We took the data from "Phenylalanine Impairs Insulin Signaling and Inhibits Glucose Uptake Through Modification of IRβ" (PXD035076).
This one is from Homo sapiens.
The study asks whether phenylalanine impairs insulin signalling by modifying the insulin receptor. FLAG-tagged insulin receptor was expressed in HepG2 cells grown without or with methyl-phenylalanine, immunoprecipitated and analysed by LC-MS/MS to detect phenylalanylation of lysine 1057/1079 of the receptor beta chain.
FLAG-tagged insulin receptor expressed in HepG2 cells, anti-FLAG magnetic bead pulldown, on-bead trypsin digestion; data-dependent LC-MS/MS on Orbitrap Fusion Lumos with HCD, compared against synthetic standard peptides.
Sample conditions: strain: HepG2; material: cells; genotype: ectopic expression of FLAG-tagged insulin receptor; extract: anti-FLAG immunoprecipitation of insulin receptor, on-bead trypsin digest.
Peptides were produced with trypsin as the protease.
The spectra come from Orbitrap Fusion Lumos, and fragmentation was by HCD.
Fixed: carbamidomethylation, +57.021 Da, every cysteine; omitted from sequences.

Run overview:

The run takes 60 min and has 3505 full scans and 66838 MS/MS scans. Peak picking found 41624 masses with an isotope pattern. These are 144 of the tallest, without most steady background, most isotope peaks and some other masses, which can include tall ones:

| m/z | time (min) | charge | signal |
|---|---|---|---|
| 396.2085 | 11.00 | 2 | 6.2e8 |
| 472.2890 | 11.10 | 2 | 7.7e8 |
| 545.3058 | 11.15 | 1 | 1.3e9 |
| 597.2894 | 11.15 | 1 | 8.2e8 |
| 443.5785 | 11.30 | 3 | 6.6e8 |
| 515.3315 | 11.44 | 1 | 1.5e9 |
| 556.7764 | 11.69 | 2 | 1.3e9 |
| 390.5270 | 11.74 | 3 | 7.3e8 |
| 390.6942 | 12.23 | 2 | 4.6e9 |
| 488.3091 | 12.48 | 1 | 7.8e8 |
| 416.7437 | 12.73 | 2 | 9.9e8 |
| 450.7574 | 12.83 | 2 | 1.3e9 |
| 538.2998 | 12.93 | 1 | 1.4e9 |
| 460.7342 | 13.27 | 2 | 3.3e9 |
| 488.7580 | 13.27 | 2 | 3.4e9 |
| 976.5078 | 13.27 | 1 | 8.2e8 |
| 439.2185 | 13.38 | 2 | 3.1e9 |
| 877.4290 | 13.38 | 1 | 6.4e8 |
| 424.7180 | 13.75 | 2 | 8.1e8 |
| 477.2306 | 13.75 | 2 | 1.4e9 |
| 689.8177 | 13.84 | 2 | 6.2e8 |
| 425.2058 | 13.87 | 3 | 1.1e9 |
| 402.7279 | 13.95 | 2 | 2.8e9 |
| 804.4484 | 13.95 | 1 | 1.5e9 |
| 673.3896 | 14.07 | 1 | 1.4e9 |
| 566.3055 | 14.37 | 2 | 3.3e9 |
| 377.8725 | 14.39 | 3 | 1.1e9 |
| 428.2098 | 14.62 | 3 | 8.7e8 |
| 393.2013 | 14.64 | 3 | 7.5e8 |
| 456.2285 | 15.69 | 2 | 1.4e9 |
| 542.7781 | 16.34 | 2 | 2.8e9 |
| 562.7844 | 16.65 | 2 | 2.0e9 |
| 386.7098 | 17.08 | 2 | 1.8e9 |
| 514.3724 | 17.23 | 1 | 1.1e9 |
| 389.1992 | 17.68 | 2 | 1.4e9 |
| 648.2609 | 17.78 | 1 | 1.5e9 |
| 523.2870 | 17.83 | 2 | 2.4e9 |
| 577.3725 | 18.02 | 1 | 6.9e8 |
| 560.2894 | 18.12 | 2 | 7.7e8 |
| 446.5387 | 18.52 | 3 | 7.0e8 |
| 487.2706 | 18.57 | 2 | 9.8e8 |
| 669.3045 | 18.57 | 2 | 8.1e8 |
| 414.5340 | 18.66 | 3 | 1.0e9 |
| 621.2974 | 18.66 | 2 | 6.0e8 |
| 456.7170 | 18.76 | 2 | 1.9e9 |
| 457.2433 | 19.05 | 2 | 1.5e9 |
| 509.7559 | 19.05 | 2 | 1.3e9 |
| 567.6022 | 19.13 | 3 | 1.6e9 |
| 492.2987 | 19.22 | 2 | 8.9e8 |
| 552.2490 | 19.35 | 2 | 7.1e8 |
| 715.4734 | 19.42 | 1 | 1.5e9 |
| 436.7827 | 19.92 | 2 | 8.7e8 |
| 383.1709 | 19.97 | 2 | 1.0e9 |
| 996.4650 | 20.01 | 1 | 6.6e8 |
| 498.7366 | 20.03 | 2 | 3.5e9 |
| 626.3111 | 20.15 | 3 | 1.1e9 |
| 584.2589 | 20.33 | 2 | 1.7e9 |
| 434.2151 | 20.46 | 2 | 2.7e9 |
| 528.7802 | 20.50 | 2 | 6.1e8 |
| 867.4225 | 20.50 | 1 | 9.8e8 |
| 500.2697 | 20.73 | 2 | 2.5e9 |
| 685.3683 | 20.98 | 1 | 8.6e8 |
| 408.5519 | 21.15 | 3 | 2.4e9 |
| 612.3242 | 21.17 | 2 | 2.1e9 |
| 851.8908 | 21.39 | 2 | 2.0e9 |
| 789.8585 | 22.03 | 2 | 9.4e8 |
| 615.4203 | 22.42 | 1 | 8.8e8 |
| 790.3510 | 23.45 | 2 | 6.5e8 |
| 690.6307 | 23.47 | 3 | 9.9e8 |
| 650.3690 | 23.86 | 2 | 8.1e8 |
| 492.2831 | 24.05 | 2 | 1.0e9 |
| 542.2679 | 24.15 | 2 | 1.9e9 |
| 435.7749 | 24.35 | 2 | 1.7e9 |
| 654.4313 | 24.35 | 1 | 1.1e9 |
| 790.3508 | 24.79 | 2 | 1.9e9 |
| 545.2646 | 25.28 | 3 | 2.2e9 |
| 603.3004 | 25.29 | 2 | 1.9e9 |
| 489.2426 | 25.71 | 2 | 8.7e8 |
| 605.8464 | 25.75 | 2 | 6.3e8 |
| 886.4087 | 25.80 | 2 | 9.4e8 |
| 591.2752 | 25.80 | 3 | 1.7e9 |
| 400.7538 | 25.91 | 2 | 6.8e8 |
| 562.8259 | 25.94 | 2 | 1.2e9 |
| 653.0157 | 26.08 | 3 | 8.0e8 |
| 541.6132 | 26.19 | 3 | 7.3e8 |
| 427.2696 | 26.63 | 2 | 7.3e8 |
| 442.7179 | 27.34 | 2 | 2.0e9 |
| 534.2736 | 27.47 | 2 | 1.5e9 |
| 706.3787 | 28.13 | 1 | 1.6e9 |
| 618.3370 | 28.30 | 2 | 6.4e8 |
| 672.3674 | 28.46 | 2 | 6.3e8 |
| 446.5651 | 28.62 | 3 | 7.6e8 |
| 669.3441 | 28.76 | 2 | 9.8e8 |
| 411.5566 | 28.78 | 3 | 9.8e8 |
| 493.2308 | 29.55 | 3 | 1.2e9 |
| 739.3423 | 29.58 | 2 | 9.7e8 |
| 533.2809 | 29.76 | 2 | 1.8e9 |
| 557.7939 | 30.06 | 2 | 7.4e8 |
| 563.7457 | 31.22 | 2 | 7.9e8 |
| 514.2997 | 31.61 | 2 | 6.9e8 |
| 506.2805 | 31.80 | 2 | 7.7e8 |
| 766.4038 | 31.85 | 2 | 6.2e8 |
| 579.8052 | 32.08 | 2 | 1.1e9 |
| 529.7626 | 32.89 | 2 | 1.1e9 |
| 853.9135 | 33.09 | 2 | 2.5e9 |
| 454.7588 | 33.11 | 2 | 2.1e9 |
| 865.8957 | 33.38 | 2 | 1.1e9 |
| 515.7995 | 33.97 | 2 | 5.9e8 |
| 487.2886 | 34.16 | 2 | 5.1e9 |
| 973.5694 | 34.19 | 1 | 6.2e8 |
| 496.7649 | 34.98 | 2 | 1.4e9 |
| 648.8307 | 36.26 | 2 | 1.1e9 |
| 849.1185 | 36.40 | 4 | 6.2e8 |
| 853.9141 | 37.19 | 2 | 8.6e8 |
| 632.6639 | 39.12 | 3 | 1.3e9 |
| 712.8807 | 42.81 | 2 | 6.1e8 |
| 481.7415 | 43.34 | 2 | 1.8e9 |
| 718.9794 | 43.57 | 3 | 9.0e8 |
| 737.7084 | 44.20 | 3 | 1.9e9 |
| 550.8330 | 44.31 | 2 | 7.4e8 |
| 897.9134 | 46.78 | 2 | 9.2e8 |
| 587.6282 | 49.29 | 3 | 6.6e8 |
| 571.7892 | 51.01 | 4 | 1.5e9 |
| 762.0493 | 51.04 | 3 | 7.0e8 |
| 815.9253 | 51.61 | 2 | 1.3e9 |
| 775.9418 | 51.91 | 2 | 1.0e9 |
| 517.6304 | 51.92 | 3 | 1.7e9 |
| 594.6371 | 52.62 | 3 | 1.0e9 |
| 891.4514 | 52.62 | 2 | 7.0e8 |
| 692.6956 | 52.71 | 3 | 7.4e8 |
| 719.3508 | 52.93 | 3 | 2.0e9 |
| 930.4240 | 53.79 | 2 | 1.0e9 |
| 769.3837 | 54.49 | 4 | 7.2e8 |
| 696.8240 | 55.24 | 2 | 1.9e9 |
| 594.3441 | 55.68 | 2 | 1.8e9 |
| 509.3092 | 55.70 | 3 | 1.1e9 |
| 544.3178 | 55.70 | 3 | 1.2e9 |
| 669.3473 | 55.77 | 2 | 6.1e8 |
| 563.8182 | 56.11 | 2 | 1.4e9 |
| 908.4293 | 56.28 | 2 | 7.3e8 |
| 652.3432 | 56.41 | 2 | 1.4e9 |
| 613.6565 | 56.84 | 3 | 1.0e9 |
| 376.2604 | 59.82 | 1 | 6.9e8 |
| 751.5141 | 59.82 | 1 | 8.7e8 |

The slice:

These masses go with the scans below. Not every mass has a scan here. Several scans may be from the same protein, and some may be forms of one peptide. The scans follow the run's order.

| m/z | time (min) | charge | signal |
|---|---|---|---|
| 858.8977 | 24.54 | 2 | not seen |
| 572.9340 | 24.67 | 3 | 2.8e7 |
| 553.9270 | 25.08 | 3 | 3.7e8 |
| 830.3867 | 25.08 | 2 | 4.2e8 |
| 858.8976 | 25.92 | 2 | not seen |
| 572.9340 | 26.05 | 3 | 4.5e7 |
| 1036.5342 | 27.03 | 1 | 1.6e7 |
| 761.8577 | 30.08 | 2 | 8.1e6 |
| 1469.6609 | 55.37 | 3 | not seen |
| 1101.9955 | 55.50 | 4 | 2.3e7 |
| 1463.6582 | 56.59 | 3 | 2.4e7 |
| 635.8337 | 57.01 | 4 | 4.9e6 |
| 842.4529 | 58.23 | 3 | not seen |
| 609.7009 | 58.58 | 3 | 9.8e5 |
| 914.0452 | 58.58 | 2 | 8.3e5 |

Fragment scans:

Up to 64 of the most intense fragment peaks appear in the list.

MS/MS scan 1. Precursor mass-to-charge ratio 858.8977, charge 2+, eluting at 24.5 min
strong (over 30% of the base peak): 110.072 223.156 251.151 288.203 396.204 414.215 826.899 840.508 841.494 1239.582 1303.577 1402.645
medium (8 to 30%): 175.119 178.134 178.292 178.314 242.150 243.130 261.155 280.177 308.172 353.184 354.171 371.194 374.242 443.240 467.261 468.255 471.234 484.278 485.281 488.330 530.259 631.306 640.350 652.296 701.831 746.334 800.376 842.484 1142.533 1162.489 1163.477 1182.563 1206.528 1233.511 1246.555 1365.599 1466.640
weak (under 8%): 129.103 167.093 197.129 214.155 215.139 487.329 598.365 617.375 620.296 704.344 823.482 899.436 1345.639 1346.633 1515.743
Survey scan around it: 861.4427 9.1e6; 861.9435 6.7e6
Match: GHLYPGEVCPGM[+15.9949]DIR, probability 30%
Protein: Insulin receptor (INSR, P06213), if the peptide is right
Fragment annotation: y1 175.119, y2 288.203, y6 704.344, y11 1246.555, b3 308.172, b4 471.234, y7-CH4SO 800.376, y8-CH4SO 899.436, y11-CH4SO 1182.563, a2 167.093, a3 280.177, a4 443.240, precursor-CH4SO^2+ 826.899, imm H 110.072

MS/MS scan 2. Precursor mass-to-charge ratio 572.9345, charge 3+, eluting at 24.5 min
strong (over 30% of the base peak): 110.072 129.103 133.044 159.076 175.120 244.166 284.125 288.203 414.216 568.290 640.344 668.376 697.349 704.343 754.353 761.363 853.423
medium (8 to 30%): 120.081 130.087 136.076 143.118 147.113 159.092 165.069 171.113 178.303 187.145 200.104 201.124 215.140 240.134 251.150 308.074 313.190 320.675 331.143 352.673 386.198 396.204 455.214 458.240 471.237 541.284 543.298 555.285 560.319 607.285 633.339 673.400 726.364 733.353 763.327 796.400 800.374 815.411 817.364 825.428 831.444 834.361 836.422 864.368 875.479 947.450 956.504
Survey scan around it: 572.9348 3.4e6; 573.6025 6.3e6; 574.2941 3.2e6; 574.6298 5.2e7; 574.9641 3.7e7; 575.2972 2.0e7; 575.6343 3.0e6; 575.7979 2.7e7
Match: GHLYPGEVCPGM[+15.9949]DIR, probability 98%
Protein: Insulin receptor (INSR, P06213)
Fragment annotation: y1 175.120, y2 288.203, y5 607.285, y6 704.343, y6^2+ 352.673, y7 864.368, b4 471.237, b5 568.290, b7 754.353, b8 853.423, y6-CH4SO 640.344, y6-CH4SO^2+ 320.675, y7-CH4SO 800.374, a8 825.428, int(PGE) 284.125, int(HLY) 414.216, imm H 110.072, imm C(cam) 133.044, imm Y 136.076

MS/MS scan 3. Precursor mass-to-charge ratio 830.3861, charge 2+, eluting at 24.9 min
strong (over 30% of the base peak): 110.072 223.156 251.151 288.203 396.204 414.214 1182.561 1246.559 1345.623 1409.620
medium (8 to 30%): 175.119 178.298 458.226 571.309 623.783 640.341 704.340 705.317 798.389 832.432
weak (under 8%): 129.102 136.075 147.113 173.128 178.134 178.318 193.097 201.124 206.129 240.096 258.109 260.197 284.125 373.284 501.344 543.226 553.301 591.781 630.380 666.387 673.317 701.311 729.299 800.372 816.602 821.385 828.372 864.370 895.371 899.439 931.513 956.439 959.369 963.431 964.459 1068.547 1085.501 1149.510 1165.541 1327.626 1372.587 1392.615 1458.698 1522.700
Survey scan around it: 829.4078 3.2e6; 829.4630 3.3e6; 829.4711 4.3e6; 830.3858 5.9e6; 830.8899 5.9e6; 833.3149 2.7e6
Compared with scan 2, this peptide measures about 57.02 Da lighter. The peaks in common include scan 2's y1, y2, y6 and y7. Shifted by that mass: that scan's b4 to 414.214 (b3 here).
Match: HLYPGEVCPGM[+15.9949]DIR, probability 95%
Protein: Insulin receptor (INSR, P06213)
Fragment annotation: y1 175.119, y2 288.203, y6 704.340, y7 864.370, y8 963.431, y10 1149.510, y11 1246.559, y11^2+ 623.783, y12 1409.620, y12^2+ 705.317, y13 1522.700, b2 251.151, b3 414.214, b8 956.439, y6-CH4SO 640.341, y7-CH4SO 800.372, y8-CH4SO 899.439, y10-CH4SO 1085.501, y11-CH4SO 1182.561, y11-CH4SO^2+ 591.781, y12-CH4SO 1345.623, y12-CH4SO^2+ 673.317, y13-CH4SO 1458.698, b3-H2O 396.204, a2 223.156, precursor-CH4SO^2+ 798.389, precursor-H2O^2+ 821.385, int(PGE) 284.125, int(PGEVC) 543.226, imm H 110.072, imm Y 136.075

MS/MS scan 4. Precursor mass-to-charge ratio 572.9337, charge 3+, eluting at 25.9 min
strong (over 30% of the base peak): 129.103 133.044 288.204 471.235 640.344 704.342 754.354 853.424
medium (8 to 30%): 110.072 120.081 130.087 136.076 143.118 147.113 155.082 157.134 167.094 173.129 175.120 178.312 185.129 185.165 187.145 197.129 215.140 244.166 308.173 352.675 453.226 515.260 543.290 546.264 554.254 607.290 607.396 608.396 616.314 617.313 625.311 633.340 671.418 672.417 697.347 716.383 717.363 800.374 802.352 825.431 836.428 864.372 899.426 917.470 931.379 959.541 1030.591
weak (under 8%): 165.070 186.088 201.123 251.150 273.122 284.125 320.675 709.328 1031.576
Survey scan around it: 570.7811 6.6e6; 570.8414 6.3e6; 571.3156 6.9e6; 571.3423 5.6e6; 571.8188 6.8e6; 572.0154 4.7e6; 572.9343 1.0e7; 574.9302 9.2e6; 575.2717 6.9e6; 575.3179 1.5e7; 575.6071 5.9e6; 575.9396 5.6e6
The same precursor as scan 2. Recurring here: that scan's b7, b8, y1, y2, y5, y6, y6^2+ and y7.
Match: GHLYPGEVCPGM[+15.9949]DIR, probability 98%
Protein: Insulin receptor (INSR, P06213)
Fragment annotation: y1 175.120, y2 288.204, y5 607.290, y6 704.342, y6^2+ 352.675, y7 864.372, b3 308.173, b4 471.235, b6 625.311, b7 754.354, b8 853.424, y5-CH4SO 543.290, y6-CH4SO 640.344, y6-CH4SO^2+ 320.675, y7-CH4SO 800.374, b4-H2O 453.226, a2 167.094, a8 825.431, int(PG) 155.082, int(HL) 251.150, int(PGE) 284.125, imm H 110.072, imm C(cam) 133.044, imm Y 136.076

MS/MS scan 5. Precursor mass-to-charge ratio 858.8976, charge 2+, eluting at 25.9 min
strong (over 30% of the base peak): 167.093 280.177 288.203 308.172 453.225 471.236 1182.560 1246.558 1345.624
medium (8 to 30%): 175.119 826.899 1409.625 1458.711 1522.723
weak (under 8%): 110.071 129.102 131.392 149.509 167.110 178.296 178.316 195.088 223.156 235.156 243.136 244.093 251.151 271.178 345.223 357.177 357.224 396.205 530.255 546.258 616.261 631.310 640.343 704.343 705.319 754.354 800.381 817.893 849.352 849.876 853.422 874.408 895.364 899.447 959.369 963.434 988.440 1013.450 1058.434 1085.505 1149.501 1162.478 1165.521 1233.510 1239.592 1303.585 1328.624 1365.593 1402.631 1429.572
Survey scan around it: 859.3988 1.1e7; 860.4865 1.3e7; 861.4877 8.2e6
The same neutral mass as scan 2, in a different charge state. Shared peaks include scan 2's b4, b7, b8, y1, y2 and y6.
Match: GHLYPGEVCPGM[+15.9949]DIR, probability 85%; else GHLYPGEVCP[+15.9949]GMDIR, probability 10%
These differ only in where the modification sits.
Protein: Insulin receptor (INSR, P06213)
Fragment annotation under the best match: y1 175.119, y2 288.203, y6 704.343, y8 963.434, y10 1149.501, y11 1246.558, y12 1409.625, y12^2+ 705.319, y13 1522.723, b2 195.088, b3 308.172, b4 471.236, b7 754.354, b8 853.422, b9 1013.450, b13 1429.572, y2-NH3 271.178, y6-CH4SO 640.343, y8-CH4SO 899.447, y10-CH4SO 1085.505, y11-CH4SO 1182.560, y12-CH4SO 1345.624, y13-CH4SO 1458.711, b4-H2O 453.225, b13-CH4SO 1365.593, a2 167.093, a3 280.177, precursor-CH4SO^2+ 826.899, int(HL-CO) 223.156, int(HL) 251.151, imm H 110.071

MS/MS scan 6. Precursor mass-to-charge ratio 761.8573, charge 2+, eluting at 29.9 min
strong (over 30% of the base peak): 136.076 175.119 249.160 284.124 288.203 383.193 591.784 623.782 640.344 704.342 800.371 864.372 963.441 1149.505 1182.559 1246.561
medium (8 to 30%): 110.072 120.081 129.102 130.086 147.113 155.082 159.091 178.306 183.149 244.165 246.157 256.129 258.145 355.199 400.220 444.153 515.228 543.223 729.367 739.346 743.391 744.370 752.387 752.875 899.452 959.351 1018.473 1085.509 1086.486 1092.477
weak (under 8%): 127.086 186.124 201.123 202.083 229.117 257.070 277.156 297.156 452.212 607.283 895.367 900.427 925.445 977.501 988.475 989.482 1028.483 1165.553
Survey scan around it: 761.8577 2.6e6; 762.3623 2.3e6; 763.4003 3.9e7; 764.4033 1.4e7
Compared with scan 3, the neutral mass is about 137.06 Da lighter. Recurring here: scan 3's y1, y2, y6, y7, y8, y10, y11 and y11^2+. Moved by the same mass: that scan's b3 to 277.156 (b2 here).
Match: LYPGEVCPGM[+15.9949]DIR, probability 95%
Protein: Insulin receptor (INSR, P06213)
Fragment annotation: y1 175.119, y2 288.203, y5 607.283, y6 704.342, y7 864.372, y8 963.441, y9 1092.477, y10 1149.505, y11 1246.561, y11^2+ 623.782, b2 277.156, y6-CH4SO 640.344, y7-CH4SO 800.371, y9-CH4SO 1028.483, y10-CH4SO 1085.509, y11-CH4SO 1182.559, y11-CH4SO^2+ 591.784, a2 249.160, int(PG-CO) 127.086, int(PG) 155.082, int(EV-CO) 201.123, int(EV) 229.117, int(PGE) 284.124, int(PGEV) 383.193, int(PGEVC) 543.223, imm Y 136.076

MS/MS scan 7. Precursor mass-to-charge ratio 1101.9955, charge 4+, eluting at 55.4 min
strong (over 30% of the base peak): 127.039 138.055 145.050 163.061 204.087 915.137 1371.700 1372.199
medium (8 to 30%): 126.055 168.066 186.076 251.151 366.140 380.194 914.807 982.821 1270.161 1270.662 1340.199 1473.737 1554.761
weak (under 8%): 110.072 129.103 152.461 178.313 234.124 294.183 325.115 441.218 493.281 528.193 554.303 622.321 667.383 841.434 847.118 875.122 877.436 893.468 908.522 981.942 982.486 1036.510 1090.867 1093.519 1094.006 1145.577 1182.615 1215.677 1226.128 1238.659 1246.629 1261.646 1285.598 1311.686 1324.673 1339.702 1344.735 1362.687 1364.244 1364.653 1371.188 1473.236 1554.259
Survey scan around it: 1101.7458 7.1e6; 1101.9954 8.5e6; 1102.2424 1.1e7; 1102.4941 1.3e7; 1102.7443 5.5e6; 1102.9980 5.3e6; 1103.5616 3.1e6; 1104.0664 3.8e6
Match: LHELEN[+1864.6342]CSVIEGHLQILLM[+15.9949]FK as its M+1 isotope, probability 90%
Protein: Insulin receptor (INSR, P06213)
Fragment annotation: y2 294.183, y3 441.218, y4 554.303, y5 667.383, y7 908.522, y11 1344.735, b2 251.151, b3 380.194, b4 493.281, b5 622.321, y1-H2O 129.103, y15-H2O^2+ 893.468, HexNAc fragment 138.055, HexNAc-2H2O 168.066, HexNAc-H2O 186.076, HexNAc 204.087, HexHexNAc 366.140, Hex2HexNAc 528.193, Y0^3+ 847.118, Y1^3+ 914.807, Y2^3+ 982.486, Y3^3+ 1036.510, Y0^2+ 1270.161, Y1^2+ 1371.700, Y2^2+ 1473.236, Y3^2+ 1554.259, imm H 110.072, Y1^3+ M+1 915.137, Y2^3+ M+1 982.821, Y0^2+ M+1 1270.662, Y1^2+ M+1 1372.199, Y2^2+ M+1 1473.737, Y3^2+ M+1 1554.761

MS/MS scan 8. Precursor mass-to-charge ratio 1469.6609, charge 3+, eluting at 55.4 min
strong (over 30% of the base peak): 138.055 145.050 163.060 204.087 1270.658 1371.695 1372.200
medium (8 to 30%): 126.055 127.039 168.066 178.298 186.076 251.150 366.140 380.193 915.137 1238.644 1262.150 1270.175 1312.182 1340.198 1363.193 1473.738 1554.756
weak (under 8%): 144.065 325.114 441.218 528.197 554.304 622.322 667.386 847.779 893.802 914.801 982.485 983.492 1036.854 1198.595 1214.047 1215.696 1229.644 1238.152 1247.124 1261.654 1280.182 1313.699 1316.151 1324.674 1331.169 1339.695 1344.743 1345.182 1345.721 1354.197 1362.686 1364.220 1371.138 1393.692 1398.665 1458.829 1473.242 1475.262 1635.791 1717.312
Match: LHELEN[+1866.6875]CSVIEGHLQILLM[+15.9949]FK as its M+1 isotope, probability 90%
Protein: Insulin receptor (INSR, P06213)
Fragment annotation: y3 441.218, y4 554.304, y5 667.386, y10 1215.696, y11 1344.743, b2 251.150, b3 380.193, b5 622.322, HexNAc fragment 138.055, HexNAc fragment 144.065, HexNAc-2H2O 168.066, HexNAc-H2O 186.076, HexNAc 204.087, HexHexNAc 366.140, Hex2HexNAc 528.197, Y1^3+ 914.801, Y2^3+ 982.485, Y0^2+ 1270.175, Y1^2+ 1371.695, Y2^2+ 1473.242, Y1^3+ M+1 915.137, Y1^2+ M+1 1372.200, Y2^2+ M+1 1473.738

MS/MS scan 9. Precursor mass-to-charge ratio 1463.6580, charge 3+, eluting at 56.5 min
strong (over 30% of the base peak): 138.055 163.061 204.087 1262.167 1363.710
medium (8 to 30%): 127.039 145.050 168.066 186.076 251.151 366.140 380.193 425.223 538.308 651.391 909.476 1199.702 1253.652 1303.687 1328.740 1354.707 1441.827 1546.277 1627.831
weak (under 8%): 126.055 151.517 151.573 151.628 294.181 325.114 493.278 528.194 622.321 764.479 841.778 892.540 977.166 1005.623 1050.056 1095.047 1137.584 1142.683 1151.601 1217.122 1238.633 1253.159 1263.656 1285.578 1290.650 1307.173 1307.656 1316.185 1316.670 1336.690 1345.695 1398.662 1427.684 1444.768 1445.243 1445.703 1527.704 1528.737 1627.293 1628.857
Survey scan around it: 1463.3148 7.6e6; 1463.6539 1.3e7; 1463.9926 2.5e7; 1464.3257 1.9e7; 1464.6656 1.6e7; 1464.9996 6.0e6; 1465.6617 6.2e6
Match: LHELEN[+1864.6342]CSVIEGHLQILLMFK as its M+1 isotope, probability 90%
Protein: Insulin receptor (INSR, P06213)
Fragment annotation: y2 294.181, y3 425.223, y4 538.308, y5 651.391, y6 764.479, y7 892.540, y8 1005.623, y9 1142.683, y10 1199.702, y11 1328.740, y12 1441.827, b2 251.151, b3 380.193, b4 493.278, b5 622.321, b18^2+ 1050.056, HexNAc fragment 138.055, HexNAc-2H2O 168.066, HexNAc-H2O 186.076, HexNAc 204.087, HexHexNAc 366.140, Hex2HexNAc 528.194, Y0^3+ 841.778, Y1^3+ 909.476, Y2^3+ 977.166, Y0^2+ 1262.167, Y1^2+ 1363.710, Y3^2+ 1546.277, Y4^2+ 1627.293

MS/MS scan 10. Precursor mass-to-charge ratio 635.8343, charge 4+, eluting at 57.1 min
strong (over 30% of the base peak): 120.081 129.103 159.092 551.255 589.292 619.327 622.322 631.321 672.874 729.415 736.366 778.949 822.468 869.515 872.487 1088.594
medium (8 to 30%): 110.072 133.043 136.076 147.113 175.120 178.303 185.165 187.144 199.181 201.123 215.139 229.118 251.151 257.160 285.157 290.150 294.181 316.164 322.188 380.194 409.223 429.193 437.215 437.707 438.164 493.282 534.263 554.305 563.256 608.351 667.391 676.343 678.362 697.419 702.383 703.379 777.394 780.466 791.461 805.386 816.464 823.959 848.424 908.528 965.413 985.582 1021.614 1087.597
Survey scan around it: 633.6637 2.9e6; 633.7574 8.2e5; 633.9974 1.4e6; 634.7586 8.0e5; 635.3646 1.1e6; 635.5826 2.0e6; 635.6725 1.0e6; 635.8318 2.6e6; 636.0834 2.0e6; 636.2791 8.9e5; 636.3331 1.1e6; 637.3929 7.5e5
Match: LHELENCSVIEGHLQILLM[+15.9949]FK as its M+1 isotope, probability 99%
Protein: Insulin receptor (INSR, P06213)
Fragment annotation: y1 147.113, y2 294.181, y4 554.305, y5 667.391, y6 780.466, y7 908.528, y8 1021.614, y10^2+ 608.351, y11^2+ 672.874, y12^2+ 729.415, y13^2+ 778.949, y14^2+ 822.468, b2 251.151, b3 380.194, b4 493.282, b5 622.322, b6 736.366, y1-H2O 129.103, y12-CH4SO^2+ 697.419, b8-H2O 965.413, b10-H2O^2+ 589.292, precursor-NH3^4+ 631.321, int(IEGH) 437.215, imm H 110.072, imm F 120.081, imm C(cam) 133.043

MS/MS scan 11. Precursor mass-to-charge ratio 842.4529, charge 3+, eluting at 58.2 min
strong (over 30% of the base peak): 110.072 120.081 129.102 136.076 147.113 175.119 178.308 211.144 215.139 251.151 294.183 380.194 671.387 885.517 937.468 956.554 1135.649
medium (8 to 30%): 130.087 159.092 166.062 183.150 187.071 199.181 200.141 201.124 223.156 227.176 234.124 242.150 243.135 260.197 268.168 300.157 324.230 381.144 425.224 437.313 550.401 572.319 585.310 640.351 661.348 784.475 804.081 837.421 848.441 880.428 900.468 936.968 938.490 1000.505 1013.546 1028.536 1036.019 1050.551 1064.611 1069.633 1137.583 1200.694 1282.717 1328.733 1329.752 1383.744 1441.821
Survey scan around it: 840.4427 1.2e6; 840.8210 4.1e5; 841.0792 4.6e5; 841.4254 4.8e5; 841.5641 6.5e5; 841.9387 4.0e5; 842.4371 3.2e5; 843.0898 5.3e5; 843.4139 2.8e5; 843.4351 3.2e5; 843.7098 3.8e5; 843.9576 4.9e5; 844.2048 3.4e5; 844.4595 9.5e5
Match: LHELENCSVIEGHLQILLMFK as its M+2 isotope, probability 85%
Protein: Insulin receptor (INSR, P06213)
Fragment annotation: y1 147.113, y2 294.183, y3 425.224, y11 1328.733, y12 1441.821, y20^3+ 804.081, b2 251.151, b3 380.194, b15^2+ 880.428, b16^2+ 936.968, y1-H2O 129.102, y1-NH3 130.087, a2 223.156, int(IEG) 300.157, imm H 110.072, imm F 120.081, b16^2+ M+1 937.468

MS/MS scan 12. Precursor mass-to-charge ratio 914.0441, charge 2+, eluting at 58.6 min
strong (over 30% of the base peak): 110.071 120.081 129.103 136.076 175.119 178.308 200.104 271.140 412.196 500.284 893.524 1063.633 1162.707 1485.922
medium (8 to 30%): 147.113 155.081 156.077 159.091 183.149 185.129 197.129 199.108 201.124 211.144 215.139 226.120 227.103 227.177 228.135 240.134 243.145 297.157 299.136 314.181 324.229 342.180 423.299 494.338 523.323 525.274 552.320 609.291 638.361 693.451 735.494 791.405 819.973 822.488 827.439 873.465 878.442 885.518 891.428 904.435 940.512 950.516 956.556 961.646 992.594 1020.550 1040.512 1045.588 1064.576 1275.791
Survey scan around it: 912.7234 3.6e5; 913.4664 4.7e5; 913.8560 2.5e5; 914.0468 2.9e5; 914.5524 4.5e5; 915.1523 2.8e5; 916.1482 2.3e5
Match: GAAAAPLLVAVAALLLGAAGH, probability 99%
Protein: Insulin receptor (INSR, P06213)
Fragment annotation: y1 156.077, y5 412.196, y6 525.274, y7 638.361, y9 822.488, y10 893.524, y11 992.594, y12 1063.633, y13 1162.707, y14 1275.791, y16 1485.922, b3 200.104, b4 271.140, b5 342.180, b7 552.320, a4 243.145, a5 314.181, int(AAP) 240.134, int(PLL) 324.229, int(PLLV) 423.299, int(PLLVA) 494.338, imm H 110.071

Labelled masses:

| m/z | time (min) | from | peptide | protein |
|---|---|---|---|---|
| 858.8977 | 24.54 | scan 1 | GHLYPGEVCPGM[+15.9949]DIR (only a guess) | INSR, if the peptide is right |
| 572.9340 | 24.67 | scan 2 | GHLYPGEVCPGM[+15.9949]DIR | INSR |
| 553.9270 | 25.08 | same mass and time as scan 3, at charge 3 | HLYPGEVCPGM[+15.9949]DIR | INSR |
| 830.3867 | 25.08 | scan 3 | HLYPGEVCPGM[+15.9949]DIR | INSR |
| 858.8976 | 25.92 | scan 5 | GHLYPGEVCPGM[+15.9949]DIR (site uncertain) | INSR |
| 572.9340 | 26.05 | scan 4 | GHLYPGEVCPGM[+15.9949]DIR | INSR |
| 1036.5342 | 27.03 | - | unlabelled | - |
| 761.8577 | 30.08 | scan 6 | LYPGEVCPGM[+15.9949]DIR | INSR |
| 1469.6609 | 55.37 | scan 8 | LHELEN[+1866.6875]CSVIEGHLQILLM[+15.9949]FK as its M+1 isotope | INSR |
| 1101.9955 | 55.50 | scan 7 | LHELEN[+1864.6342]CSVIEGHLQILLM[+15.9949]FK as its M+1 isotope | INSR |
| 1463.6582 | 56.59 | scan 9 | LHELEN[+1864.6342]CSVIEGHLQILLMFK as its M+1 isotope | INSR |
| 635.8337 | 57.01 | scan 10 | LHELENCSVIEGHLQILLM[+15.9949]FK as its M+1 isotope | INSR |
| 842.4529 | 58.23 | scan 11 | LHELENCSVIEGHLQILLMFK as its M+2 isotope | INSR |
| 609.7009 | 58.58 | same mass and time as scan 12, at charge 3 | GAAAAPLLVAVAALLLGAAGH | INSR |
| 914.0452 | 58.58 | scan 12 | GAAAAPLLVAVAALLLGAAGH | INSR |

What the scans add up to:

- Scans 2, 3, 4, 5, 6, 7, 8, 9, 10, 11 and 12: 5 peptides of Insulin receptor (INSR, P06213). These scans cover residues 8-41 and 47-67 of its 1382 residues. Scan 1 may belong here too.